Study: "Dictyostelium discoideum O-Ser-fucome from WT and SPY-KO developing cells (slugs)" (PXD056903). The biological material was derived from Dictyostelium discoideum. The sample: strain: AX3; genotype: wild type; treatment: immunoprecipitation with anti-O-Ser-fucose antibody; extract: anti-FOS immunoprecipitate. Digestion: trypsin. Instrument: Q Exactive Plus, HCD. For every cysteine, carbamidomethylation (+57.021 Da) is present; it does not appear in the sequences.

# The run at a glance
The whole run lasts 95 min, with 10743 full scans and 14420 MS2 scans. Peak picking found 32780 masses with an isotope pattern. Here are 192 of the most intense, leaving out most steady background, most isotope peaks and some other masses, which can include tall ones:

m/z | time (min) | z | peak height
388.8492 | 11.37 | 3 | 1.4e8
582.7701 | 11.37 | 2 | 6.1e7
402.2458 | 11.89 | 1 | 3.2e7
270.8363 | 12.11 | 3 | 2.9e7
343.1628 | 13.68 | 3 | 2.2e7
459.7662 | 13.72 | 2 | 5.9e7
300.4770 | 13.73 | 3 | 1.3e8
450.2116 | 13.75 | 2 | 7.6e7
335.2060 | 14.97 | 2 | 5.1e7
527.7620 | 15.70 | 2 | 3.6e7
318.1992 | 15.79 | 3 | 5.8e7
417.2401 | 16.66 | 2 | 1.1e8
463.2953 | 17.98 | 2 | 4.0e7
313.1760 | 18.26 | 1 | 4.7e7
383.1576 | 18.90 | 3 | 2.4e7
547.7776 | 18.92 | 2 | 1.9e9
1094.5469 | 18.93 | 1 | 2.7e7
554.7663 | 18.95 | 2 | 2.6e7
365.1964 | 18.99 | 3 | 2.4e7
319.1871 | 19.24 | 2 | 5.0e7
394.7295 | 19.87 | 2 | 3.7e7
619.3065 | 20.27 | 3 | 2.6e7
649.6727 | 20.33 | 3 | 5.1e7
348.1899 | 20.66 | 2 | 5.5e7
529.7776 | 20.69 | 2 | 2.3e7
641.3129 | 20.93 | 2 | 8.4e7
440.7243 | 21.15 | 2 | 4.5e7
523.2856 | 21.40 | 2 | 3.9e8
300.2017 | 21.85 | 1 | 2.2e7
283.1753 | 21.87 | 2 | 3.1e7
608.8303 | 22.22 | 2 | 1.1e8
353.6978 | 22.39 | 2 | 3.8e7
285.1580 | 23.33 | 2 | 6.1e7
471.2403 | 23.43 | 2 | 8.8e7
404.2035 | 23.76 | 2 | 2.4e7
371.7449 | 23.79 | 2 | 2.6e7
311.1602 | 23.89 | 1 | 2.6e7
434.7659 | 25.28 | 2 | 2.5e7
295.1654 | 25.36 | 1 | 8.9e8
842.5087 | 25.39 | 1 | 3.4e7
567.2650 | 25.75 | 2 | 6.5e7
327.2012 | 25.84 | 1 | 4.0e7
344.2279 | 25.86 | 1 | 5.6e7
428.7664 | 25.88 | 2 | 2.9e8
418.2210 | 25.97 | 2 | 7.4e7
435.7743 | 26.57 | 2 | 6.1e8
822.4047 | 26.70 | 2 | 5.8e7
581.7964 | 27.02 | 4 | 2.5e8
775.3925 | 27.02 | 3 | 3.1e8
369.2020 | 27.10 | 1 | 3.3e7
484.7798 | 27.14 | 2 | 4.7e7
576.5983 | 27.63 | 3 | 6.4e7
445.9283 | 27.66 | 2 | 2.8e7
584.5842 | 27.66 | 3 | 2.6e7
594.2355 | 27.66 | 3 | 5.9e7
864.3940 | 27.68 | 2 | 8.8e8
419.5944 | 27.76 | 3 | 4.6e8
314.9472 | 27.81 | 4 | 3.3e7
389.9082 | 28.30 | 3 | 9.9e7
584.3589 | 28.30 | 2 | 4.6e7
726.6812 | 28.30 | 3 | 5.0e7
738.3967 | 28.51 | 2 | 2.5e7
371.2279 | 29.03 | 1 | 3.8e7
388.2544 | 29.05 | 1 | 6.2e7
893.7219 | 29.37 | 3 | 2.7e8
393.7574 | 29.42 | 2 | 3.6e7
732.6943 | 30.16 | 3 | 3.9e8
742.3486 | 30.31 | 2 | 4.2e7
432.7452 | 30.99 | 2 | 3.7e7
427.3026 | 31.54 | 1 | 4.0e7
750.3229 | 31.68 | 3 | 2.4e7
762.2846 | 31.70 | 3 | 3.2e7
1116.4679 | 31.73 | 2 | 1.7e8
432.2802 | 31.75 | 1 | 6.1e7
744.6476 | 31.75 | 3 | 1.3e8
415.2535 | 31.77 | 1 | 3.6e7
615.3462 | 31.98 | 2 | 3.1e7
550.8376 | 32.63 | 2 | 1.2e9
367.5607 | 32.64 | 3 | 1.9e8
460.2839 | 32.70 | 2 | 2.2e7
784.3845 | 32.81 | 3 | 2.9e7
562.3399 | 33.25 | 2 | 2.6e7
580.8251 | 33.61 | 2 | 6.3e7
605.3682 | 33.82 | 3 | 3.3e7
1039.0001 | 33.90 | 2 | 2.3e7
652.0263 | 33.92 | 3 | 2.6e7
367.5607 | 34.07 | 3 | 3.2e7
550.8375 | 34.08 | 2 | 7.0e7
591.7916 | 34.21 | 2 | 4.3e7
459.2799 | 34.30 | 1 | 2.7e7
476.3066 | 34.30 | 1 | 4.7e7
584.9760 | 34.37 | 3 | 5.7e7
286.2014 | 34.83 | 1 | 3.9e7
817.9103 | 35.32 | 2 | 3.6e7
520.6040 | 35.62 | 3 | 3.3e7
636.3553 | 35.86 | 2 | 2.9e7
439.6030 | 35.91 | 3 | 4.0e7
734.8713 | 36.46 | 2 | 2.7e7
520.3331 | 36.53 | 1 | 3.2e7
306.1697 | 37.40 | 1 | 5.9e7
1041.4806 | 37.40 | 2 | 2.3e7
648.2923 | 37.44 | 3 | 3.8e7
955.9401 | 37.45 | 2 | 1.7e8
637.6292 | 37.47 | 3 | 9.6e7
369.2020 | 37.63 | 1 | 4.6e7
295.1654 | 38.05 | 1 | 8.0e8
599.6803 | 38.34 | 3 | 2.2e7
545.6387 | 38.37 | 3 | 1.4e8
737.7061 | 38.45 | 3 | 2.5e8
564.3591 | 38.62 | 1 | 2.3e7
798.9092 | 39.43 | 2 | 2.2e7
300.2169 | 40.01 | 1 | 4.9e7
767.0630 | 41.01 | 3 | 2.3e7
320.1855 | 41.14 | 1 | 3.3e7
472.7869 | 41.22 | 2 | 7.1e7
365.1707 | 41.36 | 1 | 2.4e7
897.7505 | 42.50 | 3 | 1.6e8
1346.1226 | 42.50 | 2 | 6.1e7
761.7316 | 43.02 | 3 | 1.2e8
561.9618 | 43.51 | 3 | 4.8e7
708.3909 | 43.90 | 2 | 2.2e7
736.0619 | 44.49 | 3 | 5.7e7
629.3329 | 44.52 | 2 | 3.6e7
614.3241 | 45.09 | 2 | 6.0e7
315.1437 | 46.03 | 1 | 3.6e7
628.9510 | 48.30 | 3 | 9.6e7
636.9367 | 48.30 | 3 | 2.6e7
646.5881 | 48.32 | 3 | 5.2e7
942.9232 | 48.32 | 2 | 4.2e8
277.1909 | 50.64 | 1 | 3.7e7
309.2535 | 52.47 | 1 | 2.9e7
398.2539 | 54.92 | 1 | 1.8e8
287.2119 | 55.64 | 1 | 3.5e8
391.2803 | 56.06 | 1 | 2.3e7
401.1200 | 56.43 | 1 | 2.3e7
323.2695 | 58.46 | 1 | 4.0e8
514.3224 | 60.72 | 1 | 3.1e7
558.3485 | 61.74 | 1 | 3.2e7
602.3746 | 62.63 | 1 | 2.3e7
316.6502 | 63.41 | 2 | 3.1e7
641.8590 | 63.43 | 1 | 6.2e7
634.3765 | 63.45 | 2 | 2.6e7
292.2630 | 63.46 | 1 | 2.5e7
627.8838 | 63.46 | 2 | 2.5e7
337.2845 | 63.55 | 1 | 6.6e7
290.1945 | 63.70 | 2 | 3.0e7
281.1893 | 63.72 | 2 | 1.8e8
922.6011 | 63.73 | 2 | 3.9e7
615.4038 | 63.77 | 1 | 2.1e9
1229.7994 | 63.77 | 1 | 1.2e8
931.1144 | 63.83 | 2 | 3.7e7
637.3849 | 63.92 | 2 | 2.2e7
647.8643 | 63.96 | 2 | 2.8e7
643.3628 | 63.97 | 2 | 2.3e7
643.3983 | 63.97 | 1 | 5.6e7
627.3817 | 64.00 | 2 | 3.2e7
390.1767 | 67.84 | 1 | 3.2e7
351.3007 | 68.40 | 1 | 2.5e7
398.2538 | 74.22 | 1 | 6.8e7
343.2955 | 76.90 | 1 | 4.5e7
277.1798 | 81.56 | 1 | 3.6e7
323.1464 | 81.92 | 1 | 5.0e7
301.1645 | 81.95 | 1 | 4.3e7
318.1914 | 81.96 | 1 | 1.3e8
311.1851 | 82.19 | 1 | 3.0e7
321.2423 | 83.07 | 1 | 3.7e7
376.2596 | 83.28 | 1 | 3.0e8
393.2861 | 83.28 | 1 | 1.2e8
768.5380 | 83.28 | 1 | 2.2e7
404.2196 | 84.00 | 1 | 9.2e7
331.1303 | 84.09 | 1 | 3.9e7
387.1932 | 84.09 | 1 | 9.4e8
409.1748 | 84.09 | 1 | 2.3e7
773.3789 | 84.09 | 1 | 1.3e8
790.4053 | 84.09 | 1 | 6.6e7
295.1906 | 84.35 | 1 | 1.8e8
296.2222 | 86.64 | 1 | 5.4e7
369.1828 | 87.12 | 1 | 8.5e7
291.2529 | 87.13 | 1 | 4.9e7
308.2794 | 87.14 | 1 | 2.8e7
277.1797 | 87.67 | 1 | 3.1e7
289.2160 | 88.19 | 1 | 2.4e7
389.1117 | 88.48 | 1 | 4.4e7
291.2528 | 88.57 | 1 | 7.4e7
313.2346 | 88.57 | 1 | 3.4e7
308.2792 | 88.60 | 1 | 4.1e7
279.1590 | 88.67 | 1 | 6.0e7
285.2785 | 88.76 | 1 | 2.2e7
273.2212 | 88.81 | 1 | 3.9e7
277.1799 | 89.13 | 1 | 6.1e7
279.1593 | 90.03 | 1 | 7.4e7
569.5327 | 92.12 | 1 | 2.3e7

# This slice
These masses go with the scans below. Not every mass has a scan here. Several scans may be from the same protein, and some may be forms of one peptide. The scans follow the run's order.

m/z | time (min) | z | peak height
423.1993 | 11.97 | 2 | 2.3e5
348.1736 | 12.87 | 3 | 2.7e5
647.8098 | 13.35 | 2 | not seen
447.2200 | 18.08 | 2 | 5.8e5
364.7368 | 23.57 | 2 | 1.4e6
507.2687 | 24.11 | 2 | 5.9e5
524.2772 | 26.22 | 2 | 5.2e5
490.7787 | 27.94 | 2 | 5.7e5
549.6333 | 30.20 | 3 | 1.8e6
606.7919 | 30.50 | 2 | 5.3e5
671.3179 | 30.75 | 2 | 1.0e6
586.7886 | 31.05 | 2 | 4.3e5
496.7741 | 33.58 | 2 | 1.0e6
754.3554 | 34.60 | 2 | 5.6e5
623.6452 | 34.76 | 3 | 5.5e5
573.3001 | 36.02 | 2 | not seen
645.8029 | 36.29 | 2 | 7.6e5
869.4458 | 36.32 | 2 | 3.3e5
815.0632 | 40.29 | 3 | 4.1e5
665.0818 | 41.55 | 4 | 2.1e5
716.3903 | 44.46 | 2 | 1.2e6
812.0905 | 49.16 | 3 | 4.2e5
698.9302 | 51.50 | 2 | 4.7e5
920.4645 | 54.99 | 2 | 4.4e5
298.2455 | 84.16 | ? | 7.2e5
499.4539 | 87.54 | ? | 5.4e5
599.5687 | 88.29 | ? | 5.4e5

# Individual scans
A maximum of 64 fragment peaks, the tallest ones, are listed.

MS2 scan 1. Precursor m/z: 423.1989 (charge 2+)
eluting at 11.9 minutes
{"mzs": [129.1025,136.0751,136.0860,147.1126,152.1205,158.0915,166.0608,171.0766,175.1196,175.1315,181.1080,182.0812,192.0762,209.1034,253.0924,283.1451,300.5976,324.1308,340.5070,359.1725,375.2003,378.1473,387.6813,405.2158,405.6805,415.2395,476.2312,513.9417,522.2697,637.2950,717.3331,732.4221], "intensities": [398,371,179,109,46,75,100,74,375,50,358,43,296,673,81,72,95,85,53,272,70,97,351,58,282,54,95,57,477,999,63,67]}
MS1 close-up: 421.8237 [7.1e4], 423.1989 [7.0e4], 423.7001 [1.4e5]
Marked peaks:
- y5, 637.2950
- b2, 209.1034
- y4, 522.2697
- y1, 175.1196
- a2, 181.1080
- y6^2, 387.6813
- b3, 324.1308
- internal HD, 253.0924
- y1-17, 158.0915
- y3, 375.2003
Likeliest peptide: AHDFAER, 99%

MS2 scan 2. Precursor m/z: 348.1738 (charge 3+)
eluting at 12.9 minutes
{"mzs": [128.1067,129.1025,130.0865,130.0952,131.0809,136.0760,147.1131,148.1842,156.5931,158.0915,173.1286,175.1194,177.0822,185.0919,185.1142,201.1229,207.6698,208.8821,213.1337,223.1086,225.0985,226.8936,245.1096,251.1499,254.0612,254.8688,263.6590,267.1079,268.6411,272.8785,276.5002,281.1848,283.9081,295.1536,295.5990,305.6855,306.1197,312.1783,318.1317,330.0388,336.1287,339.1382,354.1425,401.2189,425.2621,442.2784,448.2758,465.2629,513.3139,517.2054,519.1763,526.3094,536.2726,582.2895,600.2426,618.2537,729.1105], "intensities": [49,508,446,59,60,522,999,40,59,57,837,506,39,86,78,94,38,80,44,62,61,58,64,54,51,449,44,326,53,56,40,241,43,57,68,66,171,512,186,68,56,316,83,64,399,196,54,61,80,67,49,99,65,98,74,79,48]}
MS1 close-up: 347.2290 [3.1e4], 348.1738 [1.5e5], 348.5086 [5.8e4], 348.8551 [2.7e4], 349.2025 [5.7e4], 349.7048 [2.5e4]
Marked peaks:
- imm Y, 136.0760
- y2, 312.1783
- y1, 175.1194
- y3, 425.2621
- b2, 267.1079
- y4, 526.3094
- b3, 354.1425
- b5, 618.2537
- b5-18, 600.2426
- b4, 517.2054
- y2^2, 156.5931
- y1-17, 158.0915
- y2-17, 295.1536
- b3-18, 336.1287
- y3^2, 213.1337
- y4^2, 263.6590
Likeliest peptide: HESYTLHR, 99%

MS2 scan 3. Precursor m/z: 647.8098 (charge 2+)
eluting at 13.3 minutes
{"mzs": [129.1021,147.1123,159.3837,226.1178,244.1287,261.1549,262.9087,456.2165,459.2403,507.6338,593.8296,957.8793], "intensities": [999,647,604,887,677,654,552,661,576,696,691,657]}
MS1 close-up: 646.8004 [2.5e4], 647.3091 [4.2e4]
Marked peaks:
- y1-18, 129.1021
- b2-18, 226.1178
- b2, 244.1287
- y2, 261.1549
- y1, 147.1123
Likeliest peptide: KDSEQNMSINK at M+1, 80%

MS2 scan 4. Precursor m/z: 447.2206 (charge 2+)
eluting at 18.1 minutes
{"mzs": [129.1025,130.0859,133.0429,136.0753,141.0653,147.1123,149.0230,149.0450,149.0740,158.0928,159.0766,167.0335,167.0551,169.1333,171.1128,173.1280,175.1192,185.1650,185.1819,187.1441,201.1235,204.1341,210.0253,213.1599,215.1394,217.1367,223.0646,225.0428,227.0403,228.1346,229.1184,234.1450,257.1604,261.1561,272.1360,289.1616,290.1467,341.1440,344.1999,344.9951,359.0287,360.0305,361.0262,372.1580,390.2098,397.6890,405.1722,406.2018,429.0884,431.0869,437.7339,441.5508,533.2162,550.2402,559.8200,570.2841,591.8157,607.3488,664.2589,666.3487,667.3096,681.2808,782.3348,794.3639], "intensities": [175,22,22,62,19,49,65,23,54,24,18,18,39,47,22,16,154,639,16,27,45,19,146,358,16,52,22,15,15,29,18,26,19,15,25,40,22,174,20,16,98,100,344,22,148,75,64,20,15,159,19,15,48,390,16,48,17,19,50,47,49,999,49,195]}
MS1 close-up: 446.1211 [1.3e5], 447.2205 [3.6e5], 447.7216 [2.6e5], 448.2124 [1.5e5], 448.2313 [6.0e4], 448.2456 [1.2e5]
Marked peaks:
- y5, 681.2808
- a2, 185.1650
- y4, 550.2402
- b2, 213.1599
- y6, 794.3639
- y5^2, 341.1440
- y1, 175.1192
- y3, 390.2098
- y6^2, 397.6890
- y5-17, 664.2589
- y4-17, 533.2162
- y2, 289.1616
- y2-17, 272.1360
- y1-17, 158.0928
- imm C(cam), 133.0429
- b3, 344.1999
Likeliest peptide: VLMCTNR, 99%

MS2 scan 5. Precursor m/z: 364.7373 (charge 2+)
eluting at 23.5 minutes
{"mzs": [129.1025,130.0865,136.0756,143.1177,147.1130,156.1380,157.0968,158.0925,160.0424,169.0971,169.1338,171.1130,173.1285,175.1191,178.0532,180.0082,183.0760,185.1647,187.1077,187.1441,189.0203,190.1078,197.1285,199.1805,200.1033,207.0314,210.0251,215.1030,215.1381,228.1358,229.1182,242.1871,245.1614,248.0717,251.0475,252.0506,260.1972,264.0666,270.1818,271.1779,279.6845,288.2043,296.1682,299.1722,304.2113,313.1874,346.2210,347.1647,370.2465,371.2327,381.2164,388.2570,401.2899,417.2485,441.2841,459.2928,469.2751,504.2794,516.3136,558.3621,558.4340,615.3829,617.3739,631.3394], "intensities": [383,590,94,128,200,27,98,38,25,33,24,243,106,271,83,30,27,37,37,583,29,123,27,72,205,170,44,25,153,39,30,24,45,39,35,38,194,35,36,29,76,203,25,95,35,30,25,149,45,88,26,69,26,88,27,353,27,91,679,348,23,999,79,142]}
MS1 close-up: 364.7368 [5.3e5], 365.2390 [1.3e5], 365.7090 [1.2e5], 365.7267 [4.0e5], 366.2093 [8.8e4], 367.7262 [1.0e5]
Marked peaks:
- y6, 615.3829
- y1-17, 130.0865
- y1-18, 129.1025
- y4, 459.2928
- y5, 558.3621
- b2, 171.1130
- internal AQ, 200.1033
- y1, 147.1130
- y2, 260.1972
- a2, 143.1177
- internal GV, 157.0968
- internal VAQ, 299.1722
- y3-17, 371.2327
- y5^2, 279.6845
- y3, 388.2570
- y3-18, 370.2465
- internal GVA, 228.1358
- b3, 270.1818
- internal AQL, 313.1874
- y4-18, 441.2841
- b5, 469.2751
- a3, 242.1871
Likeliest peptide: LGVAQLK, 99%

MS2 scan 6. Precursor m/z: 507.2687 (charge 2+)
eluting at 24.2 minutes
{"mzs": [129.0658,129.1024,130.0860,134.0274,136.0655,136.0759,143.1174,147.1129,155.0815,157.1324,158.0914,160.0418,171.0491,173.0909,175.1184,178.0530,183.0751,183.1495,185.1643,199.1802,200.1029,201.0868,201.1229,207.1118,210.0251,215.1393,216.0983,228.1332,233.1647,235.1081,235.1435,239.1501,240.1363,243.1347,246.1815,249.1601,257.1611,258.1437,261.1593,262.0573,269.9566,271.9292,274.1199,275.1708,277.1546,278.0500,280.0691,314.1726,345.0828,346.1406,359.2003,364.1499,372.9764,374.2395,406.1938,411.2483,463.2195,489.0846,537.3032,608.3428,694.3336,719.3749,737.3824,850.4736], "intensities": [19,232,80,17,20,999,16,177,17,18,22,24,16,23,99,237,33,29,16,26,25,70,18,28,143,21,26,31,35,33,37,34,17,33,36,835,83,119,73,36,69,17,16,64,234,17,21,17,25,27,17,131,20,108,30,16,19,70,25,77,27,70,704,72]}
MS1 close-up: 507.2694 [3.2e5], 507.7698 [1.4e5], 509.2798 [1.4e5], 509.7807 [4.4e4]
Marked peaks:
- imm Y, 136.0759
- a2, 249.1601
- y6, 737.3824
- b2, 277.1546
- y1-18, 129.1024
- y1, 147.1129
- internal EAY, 364.1499
- y2-17, 258.1437
- y3, 374.2395
- y2-18, 257.1611
- y1-17, 130.0860
- y5, 608.3428
- y7, 850.4736
- internal EA, 201.0868
- y6-18, 719.3749
- y2, 275.1708
- internal AY, 235.1081
- internal IE, 243.1347
- internal EA-18, 183.0751
- internal VQ, 228.1332
- b3, 406.1938
- internal AY-28, 207.1118
- internal EAY-18, 346.1406
- y4, 537.3032
- internal EA-28, 173.0909
- internal IE-28, 215.1393
- internal EAYV, 463.2195
- internal IEA, 314.1726
Likeliest peptide: YIEAYVQK, 99%

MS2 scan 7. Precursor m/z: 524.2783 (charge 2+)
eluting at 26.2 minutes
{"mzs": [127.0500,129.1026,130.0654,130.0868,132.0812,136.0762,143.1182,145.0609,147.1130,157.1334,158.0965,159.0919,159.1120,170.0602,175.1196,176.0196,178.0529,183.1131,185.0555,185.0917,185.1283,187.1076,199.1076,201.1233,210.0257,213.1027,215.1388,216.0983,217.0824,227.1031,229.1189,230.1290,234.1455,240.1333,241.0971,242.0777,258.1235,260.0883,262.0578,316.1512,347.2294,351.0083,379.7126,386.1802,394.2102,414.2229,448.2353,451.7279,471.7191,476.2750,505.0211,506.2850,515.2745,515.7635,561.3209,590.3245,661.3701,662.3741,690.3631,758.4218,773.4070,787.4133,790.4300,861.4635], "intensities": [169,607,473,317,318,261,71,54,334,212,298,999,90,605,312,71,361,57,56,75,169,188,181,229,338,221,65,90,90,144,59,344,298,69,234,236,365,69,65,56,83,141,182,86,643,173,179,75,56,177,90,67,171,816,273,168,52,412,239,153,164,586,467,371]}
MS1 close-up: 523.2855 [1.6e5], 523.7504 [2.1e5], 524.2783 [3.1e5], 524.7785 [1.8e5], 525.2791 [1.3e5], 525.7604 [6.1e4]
Marked peaks:
- imm W, 159.0919
- precursor-17^2, 515.7635
- y1-18, 129.1026
- y7, 790.4300
- y6, 662.3741
- y8, 861.4635
- b2, 258.1235
- a2, 230.1290
- y1, 147.1130
- y1-17, 130.0868
- y2, 234.1455
- y4, 476.2750
- precursor-18^2, 515.2745
- y7-17, 773.4070
- b3, 386.1802
- y3, 347.2294
- internal SVE, 316.1512
Likeliest peptide: WAQSVELSK, 99%

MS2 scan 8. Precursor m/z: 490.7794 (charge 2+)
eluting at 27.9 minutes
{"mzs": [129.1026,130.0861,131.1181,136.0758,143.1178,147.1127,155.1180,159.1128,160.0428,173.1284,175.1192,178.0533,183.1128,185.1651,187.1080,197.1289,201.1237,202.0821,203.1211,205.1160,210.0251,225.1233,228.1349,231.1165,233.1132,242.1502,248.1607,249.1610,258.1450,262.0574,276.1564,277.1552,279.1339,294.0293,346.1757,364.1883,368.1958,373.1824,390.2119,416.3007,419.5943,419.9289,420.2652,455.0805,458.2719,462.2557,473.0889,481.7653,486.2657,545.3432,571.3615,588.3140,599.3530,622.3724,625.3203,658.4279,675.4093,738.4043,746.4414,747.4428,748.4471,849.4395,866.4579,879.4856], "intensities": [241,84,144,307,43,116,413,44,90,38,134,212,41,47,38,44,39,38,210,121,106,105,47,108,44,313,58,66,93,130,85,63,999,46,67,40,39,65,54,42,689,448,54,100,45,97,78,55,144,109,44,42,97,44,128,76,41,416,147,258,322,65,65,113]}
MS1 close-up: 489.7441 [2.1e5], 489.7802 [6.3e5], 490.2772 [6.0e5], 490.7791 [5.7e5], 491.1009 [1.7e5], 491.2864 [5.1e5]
Marked peaks:
- y6, 738.4043
- b2, 242.1502
- imm Y, 136.0758
- y1-18, 129.1026
- y5, 625.3203
- y1, 147.1127
- b2-17, 225.1233
- y4, 462.2557
- y2-18, 258.1450
- y2, 276.1564
- y1-17, 130.0861
- internal LYS-18, 346.1757
- y7-17, 849.4395
- y7, 866.4579
- precursor-17^2, 481.7653
- internal LYS, 364.1883
Likeliest peptide: IQLYSVEK at M+1, 99%

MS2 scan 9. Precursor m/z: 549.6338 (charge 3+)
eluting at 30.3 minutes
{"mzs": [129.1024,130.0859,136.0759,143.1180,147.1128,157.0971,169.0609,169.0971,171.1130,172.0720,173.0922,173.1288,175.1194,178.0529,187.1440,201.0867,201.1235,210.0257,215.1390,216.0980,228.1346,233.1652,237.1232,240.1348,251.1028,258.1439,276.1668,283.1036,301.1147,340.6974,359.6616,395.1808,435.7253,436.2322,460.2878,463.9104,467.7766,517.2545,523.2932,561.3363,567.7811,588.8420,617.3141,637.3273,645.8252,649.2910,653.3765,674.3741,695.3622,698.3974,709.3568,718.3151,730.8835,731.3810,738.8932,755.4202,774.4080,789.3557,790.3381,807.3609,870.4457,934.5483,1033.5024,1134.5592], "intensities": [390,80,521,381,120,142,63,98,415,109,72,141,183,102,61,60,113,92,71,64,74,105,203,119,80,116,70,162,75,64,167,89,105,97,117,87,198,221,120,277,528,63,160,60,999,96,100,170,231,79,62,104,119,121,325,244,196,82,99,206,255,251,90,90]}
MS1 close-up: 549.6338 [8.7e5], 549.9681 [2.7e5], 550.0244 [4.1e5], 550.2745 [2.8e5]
Marked peaks:
- b2, 171.1130
- y1-18, 129.1024
- a2, 143.1180
- y14^2, 738.8932
- y9, 934.5483
- y9^2, 467.7766
- y15^2, 774.4080
- y13^2, 674.3741
- internal EGN-18, 283.1036
- y1, 147.1128
- y10-18^2, 523.2932
- y2-17, 201.1235
- y6, 653.3765
- internal AIHN, 436.2322
- y1-17, 130.0859
- internal EGN, 301.1147
- y11^2, 588.8420
Likeliest peptide: VAEGNIEPAIHNALAK, 90%

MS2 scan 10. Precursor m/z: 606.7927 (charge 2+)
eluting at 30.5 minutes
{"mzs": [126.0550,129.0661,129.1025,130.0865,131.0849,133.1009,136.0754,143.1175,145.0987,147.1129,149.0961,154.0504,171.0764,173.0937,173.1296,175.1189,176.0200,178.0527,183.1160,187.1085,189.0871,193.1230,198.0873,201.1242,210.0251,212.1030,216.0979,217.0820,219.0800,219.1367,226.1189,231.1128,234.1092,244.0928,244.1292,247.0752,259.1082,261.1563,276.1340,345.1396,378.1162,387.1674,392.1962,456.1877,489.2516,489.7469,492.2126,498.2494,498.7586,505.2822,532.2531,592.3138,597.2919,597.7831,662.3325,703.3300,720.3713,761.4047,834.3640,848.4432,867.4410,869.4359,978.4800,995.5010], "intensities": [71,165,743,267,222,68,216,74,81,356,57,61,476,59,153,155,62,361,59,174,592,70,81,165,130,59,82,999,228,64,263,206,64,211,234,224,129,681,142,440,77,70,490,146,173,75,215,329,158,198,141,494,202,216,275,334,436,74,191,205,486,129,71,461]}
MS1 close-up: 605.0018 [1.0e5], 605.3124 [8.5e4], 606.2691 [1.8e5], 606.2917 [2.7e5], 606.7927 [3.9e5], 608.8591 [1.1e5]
Marked peaks:
- b2, 217.0820
- y1-18, 129.1025
- y2, 261.1563
- a2, 189.0871
- y5, 592.3138
- y3, 392.1962
- y7, 867.4410
- y8, 995.5010
- b3, 345.1396
- y6, 720.3713
- y1, 147.1129
- y8^2, 498.2494
- y1-17, 130.0865
- y2-17, 244.1292
- precursor-17^2, 597.7831
- b4, 492.2126
- internal DQ, 244.0928
- y4, 505.2822
- y8-18^2, 489.2516
- internal SL, 201.1242
- internal SL-28, 173.1296
- internal QF, 276.1340
- internal QS, 216.0979
- internal QS-18, 198.0873
- y8-17, 978.4800
Likeliest peptide: TDQFQSLMNK at M+1, 99%

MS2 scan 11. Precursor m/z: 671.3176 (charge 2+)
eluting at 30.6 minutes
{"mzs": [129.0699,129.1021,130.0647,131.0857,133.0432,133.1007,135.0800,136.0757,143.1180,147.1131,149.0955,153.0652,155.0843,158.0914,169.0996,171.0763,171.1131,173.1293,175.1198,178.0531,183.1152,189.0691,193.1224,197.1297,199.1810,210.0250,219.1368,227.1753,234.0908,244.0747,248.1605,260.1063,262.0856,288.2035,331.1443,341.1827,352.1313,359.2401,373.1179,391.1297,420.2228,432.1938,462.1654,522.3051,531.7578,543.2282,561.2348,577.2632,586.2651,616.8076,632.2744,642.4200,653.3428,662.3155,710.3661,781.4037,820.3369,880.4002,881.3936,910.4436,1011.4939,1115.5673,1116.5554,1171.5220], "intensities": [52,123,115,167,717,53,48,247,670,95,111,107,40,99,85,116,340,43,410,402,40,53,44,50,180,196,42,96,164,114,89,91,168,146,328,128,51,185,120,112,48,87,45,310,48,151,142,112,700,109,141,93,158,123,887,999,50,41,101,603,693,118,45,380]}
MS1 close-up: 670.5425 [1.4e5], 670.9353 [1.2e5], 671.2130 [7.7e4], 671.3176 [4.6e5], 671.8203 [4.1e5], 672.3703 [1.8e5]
Marked peaks:
- y7, 781.4037
- y6, 710.3661
- imm C(cam), 133.0432
- y10^2, 586.2651
- y9, 1011.4939
- a2, 143.1180
- y8, 910.4436
- y1, 175.1198
- y10, 1171.5220
- b2, 171.1131
- b3, 331.1443
- y4, 522.3051
- imm Y, 136.0757
- y3, 359.2401
- internal CT, 262.0856
- internal CT-28, 234.0908
- y5, 653.3428
- b5-18, 543.2282
- y2, 288.2035
- b5, 561.2348
- b6, 632.2744
- precursor-18^2, 662.3155
- internal CTE-18, 373.1179
- internal CT-18, 244.0747
- internal CTE, 391.1297
- y10-18^2, 577.2632
- y1-17, 158.0914
- internal VC, 260.1063
- b4, 432.1938
- internal GM, 189.0691
- internal GMY, 352.1313
- b8, 820.3369
- internal CTEA, 462.1654
Likeliest peptide: AVCTEAGMYALR, 99%

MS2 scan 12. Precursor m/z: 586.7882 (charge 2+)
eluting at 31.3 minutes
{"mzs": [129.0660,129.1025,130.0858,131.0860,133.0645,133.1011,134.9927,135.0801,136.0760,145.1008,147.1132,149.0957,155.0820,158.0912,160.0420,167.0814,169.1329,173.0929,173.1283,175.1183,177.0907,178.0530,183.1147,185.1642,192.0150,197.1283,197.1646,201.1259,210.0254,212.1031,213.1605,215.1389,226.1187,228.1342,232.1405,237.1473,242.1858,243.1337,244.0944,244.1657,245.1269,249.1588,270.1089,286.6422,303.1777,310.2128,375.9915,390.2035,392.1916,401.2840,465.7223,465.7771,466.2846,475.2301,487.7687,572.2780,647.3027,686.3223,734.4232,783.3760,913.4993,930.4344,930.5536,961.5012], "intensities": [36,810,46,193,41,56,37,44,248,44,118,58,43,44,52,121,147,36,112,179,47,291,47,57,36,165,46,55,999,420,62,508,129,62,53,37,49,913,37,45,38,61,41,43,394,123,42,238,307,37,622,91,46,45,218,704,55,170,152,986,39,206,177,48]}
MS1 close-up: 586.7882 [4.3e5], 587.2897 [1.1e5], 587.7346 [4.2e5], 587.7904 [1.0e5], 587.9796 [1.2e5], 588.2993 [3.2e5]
Marked peaks:
- y8, 783.3760
- b2, 243.1337
- y6, 572.2780
- y9^2, 465.7223
- a2, 215.1389
- internal PN, 212.1031
- y3, 303.1777
- y8^2, 392.1916
- b3, 390.2035
- y9, 930.4344
- y1, 175.1183
- y7, 686.3223
- y2, 232.1405
- y5, 475.2301
- y1-17, 158.0912
- y6^2, 286.6422
- internal PG, 155.0820
- internal PGD, 270.1089
- internal FP, 245.1269
- internal GDA, 244.0944
- internal AG, 129.0660
Likeliest peptide: IEFPNPGDAGR, 99%

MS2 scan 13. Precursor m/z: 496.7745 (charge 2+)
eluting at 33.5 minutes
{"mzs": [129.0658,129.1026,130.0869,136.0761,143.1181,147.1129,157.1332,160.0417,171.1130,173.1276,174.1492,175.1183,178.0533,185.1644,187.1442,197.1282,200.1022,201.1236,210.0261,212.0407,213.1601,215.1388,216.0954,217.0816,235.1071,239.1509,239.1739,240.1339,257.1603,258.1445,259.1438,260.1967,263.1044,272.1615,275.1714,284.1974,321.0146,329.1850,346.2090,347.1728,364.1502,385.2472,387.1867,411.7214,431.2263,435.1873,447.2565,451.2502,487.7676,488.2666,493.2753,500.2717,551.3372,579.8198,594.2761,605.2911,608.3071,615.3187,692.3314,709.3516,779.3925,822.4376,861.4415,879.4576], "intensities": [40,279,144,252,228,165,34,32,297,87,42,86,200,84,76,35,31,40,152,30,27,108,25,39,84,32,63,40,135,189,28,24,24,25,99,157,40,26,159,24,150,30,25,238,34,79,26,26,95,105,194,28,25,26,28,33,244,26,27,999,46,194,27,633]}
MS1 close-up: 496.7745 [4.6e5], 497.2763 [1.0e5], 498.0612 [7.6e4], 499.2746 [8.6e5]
Marked peaks:
- y6, 709.3516
- y8, 879.4576
- b2, 171.1130
- y1-18, 129.1026
- y5, 608.3071
- y7^2, 411.7214
- a2, 143.1181
- y7, 822.4376
- y4, 493.2753
- y2-17, 258.1445
- y1, 147.1129
- y3, 346.2090
- b3, 284.1974
- internal TDF, 364.1502
- y1-17, 130.0869
- y2-18, 257.1603
- internal IT, 215.1388
- precursor-18^2+i, 488.2666
- y2, 275.1714
- precursor-18^2, 487.7676
- internal DF-28, 235.1071
- internal TDFA, 435.1873
- internal IT-28, 187.1442
- internal TD, 217.0816
- internal IT-18, 197.1282
- y8-18^2, 431.2263
- internal AQ, 200.1022
- b4, 385.2472
- b5, 500.2717
- y6-17, 692.3314
- y8-18, 861.4415
- y3-17, 329.1850
- internal GITD, 387.1867
- internal GIT, 272.1615
- internal FAQ, 347.1728
- internal DF, 263.1044
Likeliest peptide: LGITDFAQK, 99%

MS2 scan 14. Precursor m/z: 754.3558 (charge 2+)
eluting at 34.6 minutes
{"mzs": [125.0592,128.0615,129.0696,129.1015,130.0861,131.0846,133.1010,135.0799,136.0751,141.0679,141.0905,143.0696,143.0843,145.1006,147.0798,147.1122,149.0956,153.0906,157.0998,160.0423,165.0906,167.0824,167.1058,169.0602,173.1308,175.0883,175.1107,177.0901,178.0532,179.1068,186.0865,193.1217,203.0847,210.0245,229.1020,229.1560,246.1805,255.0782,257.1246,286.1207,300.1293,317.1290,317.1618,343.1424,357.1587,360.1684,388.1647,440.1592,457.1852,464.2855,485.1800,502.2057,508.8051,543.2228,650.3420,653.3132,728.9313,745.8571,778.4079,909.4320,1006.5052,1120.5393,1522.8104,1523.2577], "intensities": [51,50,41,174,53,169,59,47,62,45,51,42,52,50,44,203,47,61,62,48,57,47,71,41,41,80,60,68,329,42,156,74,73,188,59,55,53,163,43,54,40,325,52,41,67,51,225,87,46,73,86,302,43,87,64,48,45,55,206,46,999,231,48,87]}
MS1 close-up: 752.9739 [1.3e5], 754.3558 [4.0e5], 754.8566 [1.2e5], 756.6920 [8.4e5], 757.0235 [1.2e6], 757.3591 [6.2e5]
Marked peaks:
- y10, 1006.5052
- b3, 317.1290
- b5, 502.2057
- y11, 1120.5393
- b4, 388.1647
- y8, 778.4079
- y1, 147.1122
- y1-18, 129.1015
- internal AN, 186.0865
- internal PMGAAD, 543.2228
- b5-17, 485.1800
- a2, 175.0883
- b2, 203.0847
- y4, 464.2855
- internal PMGA, 357.1587
- y6, 650.3420
- internal PM, 229.1020
- y2-17, 229.1560
- internal PMG, 286.1207
- y1-17, 130.0861
- y2, 246.1805
- a4, 360.1684
- y13^2, 653.3132
- internal ANA, 257.1246
- internal NPM, 343.1424
- internal NAN, 300.1293
Likeliest peptide: MANANPMGAADFAVK, 99%

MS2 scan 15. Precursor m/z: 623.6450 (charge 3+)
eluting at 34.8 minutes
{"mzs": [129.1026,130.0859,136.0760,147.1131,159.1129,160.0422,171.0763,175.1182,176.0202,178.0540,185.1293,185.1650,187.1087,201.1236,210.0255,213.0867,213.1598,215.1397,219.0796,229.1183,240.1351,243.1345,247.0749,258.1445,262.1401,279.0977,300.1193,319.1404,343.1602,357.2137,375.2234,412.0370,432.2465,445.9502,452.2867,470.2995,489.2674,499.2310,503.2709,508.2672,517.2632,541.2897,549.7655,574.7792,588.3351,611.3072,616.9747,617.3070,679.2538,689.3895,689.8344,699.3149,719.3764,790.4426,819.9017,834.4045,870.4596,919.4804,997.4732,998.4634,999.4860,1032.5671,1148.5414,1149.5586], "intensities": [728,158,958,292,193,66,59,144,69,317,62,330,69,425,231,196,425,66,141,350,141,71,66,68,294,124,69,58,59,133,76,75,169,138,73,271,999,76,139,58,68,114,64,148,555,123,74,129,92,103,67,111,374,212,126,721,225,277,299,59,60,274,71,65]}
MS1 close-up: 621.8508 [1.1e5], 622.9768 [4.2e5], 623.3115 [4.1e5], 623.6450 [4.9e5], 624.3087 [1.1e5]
Marked peaks:
- y5, 489.2674
- imm Y, 136.0760
- y1-18, 129.1026
- y8, 834.4045
- y6, 588.3351
- a2, 201.1236
- y7, 719.3764
- b2, 229.1183
- y9, 997.4732
- y2, 262.1401
- y1, 147.1131
- b4, 470.2995
- b8, 870.4596
- internal PD, 213.0867
- y4, 432.2465
- y1-17, 130.0859
- b10^2, 574.7792
- internal EK-18, 240.1351
- internal DM-28, 219.0796
- b3, 357.2137
- precursor-17^3, 617.3070
- y15^2, 819.9017
- internal YD, 279.0977
- y13^2, 699.3149
- internal PDSTYD, 679.2538
- y9^2, 499.2310
- y3, 375.2234
- precursor-18^3, 616.9747
- b4-18, 452.2867
- b10, 1148.5414
- internal PDS, 300.1193
- b9^2, 517.2632
- internal EK, 258.1445
- b12^2, 689.8344
- internal DM, 247.0749
- y10^2, 549.7655
- internal GGLD, 343.1602
Likeliest peptide: VEKIPDSTYDMVGGLDK at M+2, 99%

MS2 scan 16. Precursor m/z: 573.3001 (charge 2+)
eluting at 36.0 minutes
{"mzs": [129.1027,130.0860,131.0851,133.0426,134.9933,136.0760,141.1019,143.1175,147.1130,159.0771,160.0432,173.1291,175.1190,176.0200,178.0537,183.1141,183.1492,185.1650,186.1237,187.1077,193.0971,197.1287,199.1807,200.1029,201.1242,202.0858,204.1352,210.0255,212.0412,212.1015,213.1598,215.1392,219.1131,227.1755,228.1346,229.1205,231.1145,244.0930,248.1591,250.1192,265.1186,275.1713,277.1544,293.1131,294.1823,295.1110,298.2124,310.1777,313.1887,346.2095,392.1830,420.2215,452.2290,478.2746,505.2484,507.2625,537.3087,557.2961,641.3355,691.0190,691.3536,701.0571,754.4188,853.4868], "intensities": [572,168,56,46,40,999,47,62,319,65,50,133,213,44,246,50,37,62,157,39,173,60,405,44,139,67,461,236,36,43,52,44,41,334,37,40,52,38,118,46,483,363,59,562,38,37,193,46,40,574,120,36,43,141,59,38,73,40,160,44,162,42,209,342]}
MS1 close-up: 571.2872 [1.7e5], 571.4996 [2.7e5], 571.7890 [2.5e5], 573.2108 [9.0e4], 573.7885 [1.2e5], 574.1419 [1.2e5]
Marked peaks:
- imm Y, 136.0760
- y1-18, 129.1027
- b2, 293.1131
- a2, 265.1186
- y7, 853.4868
- y1, 147.1130
- y6, 754.4188
- y1-17, 130.0860
- y5, 641.3355
- y4, 478.2746
- b3, 392.1830
- y2, 248.1591
- internal VIYM, 507.2625
Likeliest peptide: YEVIYMVTK, 90%

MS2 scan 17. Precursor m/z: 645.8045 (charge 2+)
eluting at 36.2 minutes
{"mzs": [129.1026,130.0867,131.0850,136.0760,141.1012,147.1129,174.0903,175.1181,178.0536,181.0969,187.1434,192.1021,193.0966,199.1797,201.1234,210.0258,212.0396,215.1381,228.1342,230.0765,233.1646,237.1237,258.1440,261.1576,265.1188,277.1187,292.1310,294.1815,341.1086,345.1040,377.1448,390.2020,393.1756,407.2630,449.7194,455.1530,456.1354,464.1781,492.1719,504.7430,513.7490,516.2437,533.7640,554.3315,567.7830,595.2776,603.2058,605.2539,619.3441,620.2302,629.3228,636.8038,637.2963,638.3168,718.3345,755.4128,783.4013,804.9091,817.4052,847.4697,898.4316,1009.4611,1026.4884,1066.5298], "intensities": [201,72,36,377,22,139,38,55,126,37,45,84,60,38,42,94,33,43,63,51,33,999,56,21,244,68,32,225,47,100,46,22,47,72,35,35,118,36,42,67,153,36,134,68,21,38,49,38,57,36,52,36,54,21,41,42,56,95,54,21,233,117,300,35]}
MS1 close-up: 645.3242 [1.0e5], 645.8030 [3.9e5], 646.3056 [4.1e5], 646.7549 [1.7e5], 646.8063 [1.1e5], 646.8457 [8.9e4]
Marked peaks:
- a2, 237.1237
- imm Y, 136.0760
- y8, 1026.4884
- b2, 265.1188
- y7, 898.4316
- y2, 294.1815
- y1-18, 129.1026
- y8^2, 513.7490
- y1, 147.1129
- y8-17, 1009.4611
- internal DND, 345.1040
- y1-17, 130.0867
- y3, 407.2630
- y4, 554.3315
- y8-18^2, 504.7430
- y6, 783.4013
- precursor-17^2, 637.2963
- internal DN, 230.0765
- b3, 393.1756
- internal NDF, 377.1448
- internal DNDF, 492.1719
- y9^2, 595.2776
- precursor-18^2, 636.8038
- y7^2, 449.7194
- internal FI-28, 233.1646
- internal YQ, 292.1310
- internal FI, 261.1576
Likeliest peptide: TYQDNDFIFK, 99%

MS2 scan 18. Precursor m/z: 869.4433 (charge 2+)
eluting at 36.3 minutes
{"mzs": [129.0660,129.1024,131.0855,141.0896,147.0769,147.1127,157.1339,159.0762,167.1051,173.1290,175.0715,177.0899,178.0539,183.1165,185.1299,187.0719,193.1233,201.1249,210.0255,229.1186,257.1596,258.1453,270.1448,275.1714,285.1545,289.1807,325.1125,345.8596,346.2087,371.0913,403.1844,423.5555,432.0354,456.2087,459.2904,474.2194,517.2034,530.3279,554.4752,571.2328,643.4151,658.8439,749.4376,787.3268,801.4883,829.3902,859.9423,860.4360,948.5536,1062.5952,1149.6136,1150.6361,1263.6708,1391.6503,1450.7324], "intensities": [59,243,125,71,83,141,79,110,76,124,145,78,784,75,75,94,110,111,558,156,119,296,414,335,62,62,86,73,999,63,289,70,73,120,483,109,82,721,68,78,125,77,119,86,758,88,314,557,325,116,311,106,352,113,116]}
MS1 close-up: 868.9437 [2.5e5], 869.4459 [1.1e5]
Marked peaks:
- y3, 346.2087
- y8, 801.4883
- y5, 530.3279
- precursor-17^2, 860.4360
- y4, 459.2904
- b3-18, 270.1448
- y12, 1263.6708
- y2, 275.1714
- y9, 948.5536
- precursor-18^2, 859.9423
- y2-17, 258.1453
- b4, 403.1844
- y1-18, 129.1024
- internal ID, 229.1186
- b2, 175.0715
- y1, 147.1127
- y6, 643.4151
- internal SI-28, 173.1290
- b5-18, 456.2087
- y2-18, 257.1596
- y10, 1062.5952
- internal SI, 201.1249
- internal GT, 159.0762
- b5, 474.2194
- internal DA, 187.0719
- a2, 147.0769
- internal IA-28, 157.1339
- b6-17, 571.2328
- internal IA, 185.1299
Likeliest peptide: SSIDANSNFGTIALAQK at M+1, 99%

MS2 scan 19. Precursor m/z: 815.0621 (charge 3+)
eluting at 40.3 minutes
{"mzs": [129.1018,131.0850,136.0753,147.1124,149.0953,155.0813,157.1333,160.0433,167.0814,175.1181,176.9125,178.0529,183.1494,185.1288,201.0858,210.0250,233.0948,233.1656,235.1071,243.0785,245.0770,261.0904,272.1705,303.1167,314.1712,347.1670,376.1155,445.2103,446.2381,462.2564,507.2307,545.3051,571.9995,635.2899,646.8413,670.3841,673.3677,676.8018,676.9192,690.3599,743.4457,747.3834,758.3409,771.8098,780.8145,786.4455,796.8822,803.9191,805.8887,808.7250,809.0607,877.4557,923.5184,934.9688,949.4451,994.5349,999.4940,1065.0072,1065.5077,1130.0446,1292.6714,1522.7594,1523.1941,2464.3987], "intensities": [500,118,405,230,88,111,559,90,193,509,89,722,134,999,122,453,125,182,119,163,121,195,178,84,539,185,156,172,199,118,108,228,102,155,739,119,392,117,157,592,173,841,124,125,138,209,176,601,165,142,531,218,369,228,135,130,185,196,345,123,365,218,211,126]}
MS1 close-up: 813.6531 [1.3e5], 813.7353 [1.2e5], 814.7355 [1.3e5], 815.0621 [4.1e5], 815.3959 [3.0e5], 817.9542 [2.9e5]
Marked peaks:
- b2, 185.1288
- y14^2, 747.3834
- y12^2, 646.8413
- y15^2, 803.9191
- y13^2, 690.3599
- a2, 157.1333
- b3, 314.1712
- precursor-17^3, 809.0607
- y1, 175.1181
- y6, 673.3677
- y8, 923.5184
- y12, 1292.6714
- y19^2+i, 1065.5077
- y17^2, 934.9688
- y5, 545.3051
- y16^2, 877.4557
- y7, 786.4455
- y4, 446.2381
- y19^2, 1065.0072
- internal EM, 261.0904
- y3, 347.1670
- y18^2, 999.4940
- b4, 445.2103
- internal EM-18, 243.0785
- internal MED, 376.1155
- precursor-18^3, 808.7250
- b8, 949.4451
- y9, 994.5349
- internal EM-28, 233.0948
- internal AE, 201.0858
- internal ED, 245.0770
- y8^2, 462.2564
- internal PNSAH, 507.2307
Likeliest peptide: LAEMEDFINSPNSAHIQVVGDR at M+1, 99%

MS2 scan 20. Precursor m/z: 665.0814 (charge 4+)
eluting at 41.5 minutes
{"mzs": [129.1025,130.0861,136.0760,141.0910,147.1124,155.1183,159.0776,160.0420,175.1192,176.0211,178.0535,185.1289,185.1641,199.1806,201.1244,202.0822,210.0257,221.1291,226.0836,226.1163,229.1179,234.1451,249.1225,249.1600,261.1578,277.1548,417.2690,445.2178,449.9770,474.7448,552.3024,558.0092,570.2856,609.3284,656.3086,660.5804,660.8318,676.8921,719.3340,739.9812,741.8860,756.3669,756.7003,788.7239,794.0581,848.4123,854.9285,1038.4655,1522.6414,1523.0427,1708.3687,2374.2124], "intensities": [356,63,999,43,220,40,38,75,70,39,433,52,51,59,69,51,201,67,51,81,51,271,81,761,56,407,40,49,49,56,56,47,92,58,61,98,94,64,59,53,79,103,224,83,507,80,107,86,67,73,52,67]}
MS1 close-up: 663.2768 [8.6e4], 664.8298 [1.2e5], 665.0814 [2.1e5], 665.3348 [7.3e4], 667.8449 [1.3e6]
Marked peaks:
- imm Y, 136.0760
- a2, 249.1600
- y20^3, 794.0581
- b2, 277.1548
- y1-18, 129.1025
- y2, 234.1451
- y19^3+i, 756.7003
- y1, 147.1124
- y14^2, 854.9285
- y19^3, 756.3669
- precursor-17^4, 660.5804
- precursor-17^4+i, 660.8318
- y14^3, 570.2856
- y8, 1038.4655
- y21^3, 848.4123
- internal ID-28, 201.1244
- y1-17, 130.0861
- internal FL, 261.1578
- b8^2, 474.7448
- internal ID, 229.1179
- internal SN, 202.0822
Likeliest peptide: IYIDSNKNPEAFLLHNQFYDSK at M+1, 90%

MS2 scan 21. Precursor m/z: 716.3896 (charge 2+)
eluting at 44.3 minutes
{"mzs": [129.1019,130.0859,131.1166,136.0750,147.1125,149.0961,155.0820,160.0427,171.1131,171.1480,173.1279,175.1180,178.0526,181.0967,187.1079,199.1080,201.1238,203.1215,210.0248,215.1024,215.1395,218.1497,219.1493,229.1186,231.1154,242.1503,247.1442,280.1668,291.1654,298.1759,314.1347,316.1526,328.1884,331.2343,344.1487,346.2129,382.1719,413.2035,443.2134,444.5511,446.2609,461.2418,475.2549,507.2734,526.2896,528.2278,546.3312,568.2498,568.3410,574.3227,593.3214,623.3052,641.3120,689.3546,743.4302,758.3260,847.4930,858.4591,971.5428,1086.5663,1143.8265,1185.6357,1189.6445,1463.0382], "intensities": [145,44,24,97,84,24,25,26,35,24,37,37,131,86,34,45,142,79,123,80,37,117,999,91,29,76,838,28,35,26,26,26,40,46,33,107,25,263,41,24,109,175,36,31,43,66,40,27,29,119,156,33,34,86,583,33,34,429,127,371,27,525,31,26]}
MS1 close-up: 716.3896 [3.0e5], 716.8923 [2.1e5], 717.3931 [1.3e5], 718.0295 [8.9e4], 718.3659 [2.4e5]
Marked peaks:
- a2, 219.1493
- b2, 247.1442
- y7, 743.4302
- y11, 1185.6357
- y8, 858.4591
- y10, 1086.5663
- internal DPTV, 413.2035
- b4, 461.2418
- y11^2, 593.3214
- y1-18, 129.1019
- y2-17, 201.1238
- y9, 971.5428
- b5, 574.3227
- y2, 218.1497
- y4, 446.2609
- b3, 346.2129
- internal DI, 229.1186
- b6, 689.3546
- internal PT-18, 181.0967
- y1, 147.1125
- internal VD, 215.1024
- y3, 331.2343
- internal PT, 199.1080
- y1-17, 130.0859
- internal PTVDI, 526.2896
- internal VDID, 443.2134
- internal VDI, 328.1884
- a5, 546.3312
- internal PT-28, 171.1131
- internal VD-28, 187.1079
- internal PTV-18, 280.1668
- internal DPT, 314.1347
- internal TVD, 316.1526
- internal PTV, 298.1759
Likeliest peptide: FVVDIDPTVDIAK, 99%

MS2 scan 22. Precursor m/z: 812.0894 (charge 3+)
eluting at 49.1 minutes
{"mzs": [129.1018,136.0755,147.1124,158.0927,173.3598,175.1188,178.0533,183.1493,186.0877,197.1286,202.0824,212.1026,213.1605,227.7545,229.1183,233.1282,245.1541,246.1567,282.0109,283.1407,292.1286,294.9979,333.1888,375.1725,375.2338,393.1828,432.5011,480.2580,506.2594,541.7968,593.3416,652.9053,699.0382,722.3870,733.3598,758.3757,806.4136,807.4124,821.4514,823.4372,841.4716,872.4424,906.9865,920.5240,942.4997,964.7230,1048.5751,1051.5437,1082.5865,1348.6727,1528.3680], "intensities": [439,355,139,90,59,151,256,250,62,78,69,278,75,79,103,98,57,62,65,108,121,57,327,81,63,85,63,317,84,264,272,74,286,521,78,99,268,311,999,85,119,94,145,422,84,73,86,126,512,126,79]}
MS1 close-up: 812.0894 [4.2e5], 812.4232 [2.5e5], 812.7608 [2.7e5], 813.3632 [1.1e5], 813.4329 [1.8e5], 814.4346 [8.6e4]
Marked peaks:
- y7, 821.4514
- y6, 722.3870
- y8, 920.5240
- imm Y, 136.0755
- y3, 333.1888
- y4, 480.2580
- b15^2, 807.4124
- internal GGP, 212.1026
- y5, 593.3416
- precursor-17^3, 806.4136
- y1, 175.1188
- b19^2, 1051.5437
- y12, 1348.6727
- internal ID, 229.1183
- y1-17, 158.0927
- y9, 1048.5751
- b2, 213.1605
- internal AN, 186.0877
- y2, 246.1567
Likeliest peptide: LVKEEGGPYIDANQVVELFSAR, 99%

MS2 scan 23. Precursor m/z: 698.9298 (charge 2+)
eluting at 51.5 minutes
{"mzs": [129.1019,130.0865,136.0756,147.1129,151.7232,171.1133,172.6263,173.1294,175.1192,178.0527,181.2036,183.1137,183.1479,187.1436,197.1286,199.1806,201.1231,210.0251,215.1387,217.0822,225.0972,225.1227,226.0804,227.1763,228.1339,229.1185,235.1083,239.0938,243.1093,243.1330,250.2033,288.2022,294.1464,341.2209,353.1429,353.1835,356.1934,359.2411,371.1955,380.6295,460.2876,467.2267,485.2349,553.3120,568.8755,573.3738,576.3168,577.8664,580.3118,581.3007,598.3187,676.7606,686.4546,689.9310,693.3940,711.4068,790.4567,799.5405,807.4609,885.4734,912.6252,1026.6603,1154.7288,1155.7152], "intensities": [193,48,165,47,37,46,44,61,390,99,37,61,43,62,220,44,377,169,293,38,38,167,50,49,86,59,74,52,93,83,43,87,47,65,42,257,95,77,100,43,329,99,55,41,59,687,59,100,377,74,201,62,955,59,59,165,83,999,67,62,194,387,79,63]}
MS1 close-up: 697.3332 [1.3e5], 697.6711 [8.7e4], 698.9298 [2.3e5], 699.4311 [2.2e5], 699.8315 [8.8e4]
Marked peaks:
- y7, 799.5405
- y6, 686.4546
- y5, 573.3738
- y1, 175.1192
- y9, 1026.6603
- b5-18, 580.3118
- y4, 460.2876
- a2, 215.1387
- b3-18, 353.1835
- b5, 598.3187
- y8, 912.6252
- b2-18, 225.1227
- b6, 711.4068
- y10^2, 577.8664
- b3, 371.1955
- b4-18, 467.2267
- internal LQN, 356.1934
- internal QN, 243.1093
- y2, 288.2022
- internal NL, 228.1339
- b2, 243.1330
- y10, 1154.7288
- y3, 359.2411
- b5-17, 581.3007
- b7-17, 807.4609
- internal NLL, 341.2209
- precursor-18^2, 689.9310
- b6-18, 693.3940
- b4, 485.2349
- internal LL, 227.1763
- internal LL-28, 199.1806
Likeliest peptide: ELQNLLILTAIR, 99%

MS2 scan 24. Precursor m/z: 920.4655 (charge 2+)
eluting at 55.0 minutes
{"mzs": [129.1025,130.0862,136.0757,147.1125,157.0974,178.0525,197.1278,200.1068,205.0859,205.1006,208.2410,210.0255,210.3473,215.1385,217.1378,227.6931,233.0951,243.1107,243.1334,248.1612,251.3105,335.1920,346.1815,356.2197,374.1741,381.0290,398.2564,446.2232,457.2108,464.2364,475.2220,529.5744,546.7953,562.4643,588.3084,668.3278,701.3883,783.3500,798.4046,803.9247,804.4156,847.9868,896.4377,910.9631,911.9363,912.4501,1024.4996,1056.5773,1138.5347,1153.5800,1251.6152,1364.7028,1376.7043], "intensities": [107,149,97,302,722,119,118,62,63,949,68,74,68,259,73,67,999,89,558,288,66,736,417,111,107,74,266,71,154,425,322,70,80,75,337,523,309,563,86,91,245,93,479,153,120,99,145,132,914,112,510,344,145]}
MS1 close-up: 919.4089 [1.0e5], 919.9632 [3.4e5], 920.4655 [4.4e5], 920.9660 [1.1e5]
Marked peaks:
- b2, 233.0951
- a2, 205.1006
- y10, 1138.5347
- y3, 335.1920
- y7, 783.3500
- internal LE, 243.1334
- y6, 668.3278
- y11, 1251.6152
- y8, 896.4377
- y4, 464.2364
- b3, 346.1815
- y12, 1364.7028
- b5, 588.3084
- b4, 475.2220
- b6, 701.3883
- y1, 147.1125
- y2, 248.1612
- internal LE-28, 215.1385
- b4-18, 457.2108
- precursor-18^2, 910.9631
- y1-17, 130.0862
- y9, 1024.4996
- b9, 1056.5773
- b10-18, 1153.5800
- internal LEL, 356.2197
- y1-18, 129.1025
- internal MLE, 374.1741
- y14^2, 803.9247
- internal NQ, 243.1107
- b7-17, 798.4046
- y4-18, 446.2232
Likeliest peptide: TMLELLNQLDGFESTK at M+1, 99%

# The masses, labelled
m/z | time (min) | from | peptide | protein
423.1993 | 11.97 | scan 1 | AHDFAER | chcA
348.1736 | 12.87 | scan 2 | HESYTLHR | psmC5
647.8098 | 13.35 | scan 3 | KDSEQNMSINK at M+1 (uncertain) | psmC5, if the peptide is right
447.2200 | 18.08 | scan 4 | VLMCTNR | psmC5
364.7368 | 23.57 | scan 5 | LGVAQLK | chcA
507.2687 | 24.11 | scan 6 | YIEAYVQK | chcA
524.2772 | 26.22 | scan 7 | WAQSVELSK | chcA
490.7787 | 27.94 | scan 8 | IQLYSVEK at M+1 | chcA
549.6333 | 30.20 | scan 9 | VAEGNIEPAIHNALAK | chcA
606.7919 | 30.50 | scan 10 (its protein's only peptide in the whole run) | TDQFQSLMNK at M+1 | gcvH1 (rests on one peptide)
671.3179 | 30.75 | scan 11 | AVCTEAGMYALR | psmC5
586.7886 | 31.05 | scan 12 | IEFPNPGDAGR | psmC5
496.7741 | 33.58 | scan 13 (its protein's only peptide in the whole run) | LGITDFAQK | gcvH1 (rests on one peptide)
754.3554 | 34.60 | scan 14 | MANANPMGAADFAVK | chcA
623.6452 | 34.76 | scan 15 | VEKIPDSTYDMVGGLDK at M+2 | psmC5
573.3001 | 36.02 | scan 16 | YEVIYMVTK | chcA
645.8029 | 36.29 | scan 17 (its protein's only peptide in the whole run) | TYQDNDFIFK | BP74 N-terminal domain-containing protein (Q55BW8) (rests on one peptide)
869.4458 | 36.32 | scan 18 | SSIDANSNFGTIALAQK at M+1 | chcA
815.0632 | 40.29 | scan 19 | LAEMEDFINSPNSAHIQVVGDR at M+1 | chcA
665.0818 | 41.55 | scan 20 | IYIDSNKNPEAFLLHNQFYDSK at M+1 | chcA
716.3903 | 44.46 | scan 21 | FVVDIDPTVDIAK | psmC5
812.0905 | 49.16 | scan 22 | LVKEEGGPYIDANQVVELFSAR | chcA
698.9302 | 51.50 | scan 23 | ELQNLLILTAIR | chcA
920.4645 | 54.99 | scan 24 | TMLELLNQLDGFESTK at M+1 | psmC5
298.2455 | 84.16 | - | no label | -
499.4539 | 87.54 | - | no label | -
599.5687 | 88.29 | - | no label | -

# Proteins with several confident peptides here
- Scans 1, 5, 6, 7, 8, 9, 14, 16, 18, 19, 20, 22 and 23: 13 peptides of Clathrin heavy chain (chcA, P25870). These scans cover residues 181-188, 269-277, 520-556, 800-807, 867-904, 1024-1035, 1096-1102, 1112-1118, 1184-1205, 1483-1499 and 1522-1530 of its 1694 residues.
- Scans 2, 4, 11, 12, 15, 21 and 24: 7 peptides of 26S proteasome regulatory subunit 8 (psmC5, P34124). These scans cover residues 91-103, 114-121, 136-152, 269-284, 288-294, 312-322 and 358-369 of its 403 residues. Scan 3 may belong here too.
- Scans 10 and 13: 2 peptides of Probable glycine cleavage system H protein 1, mitochondrial (gcvH1, Q54JV8). These scans cover residues 44-52 and 127-136 of its 146 residues.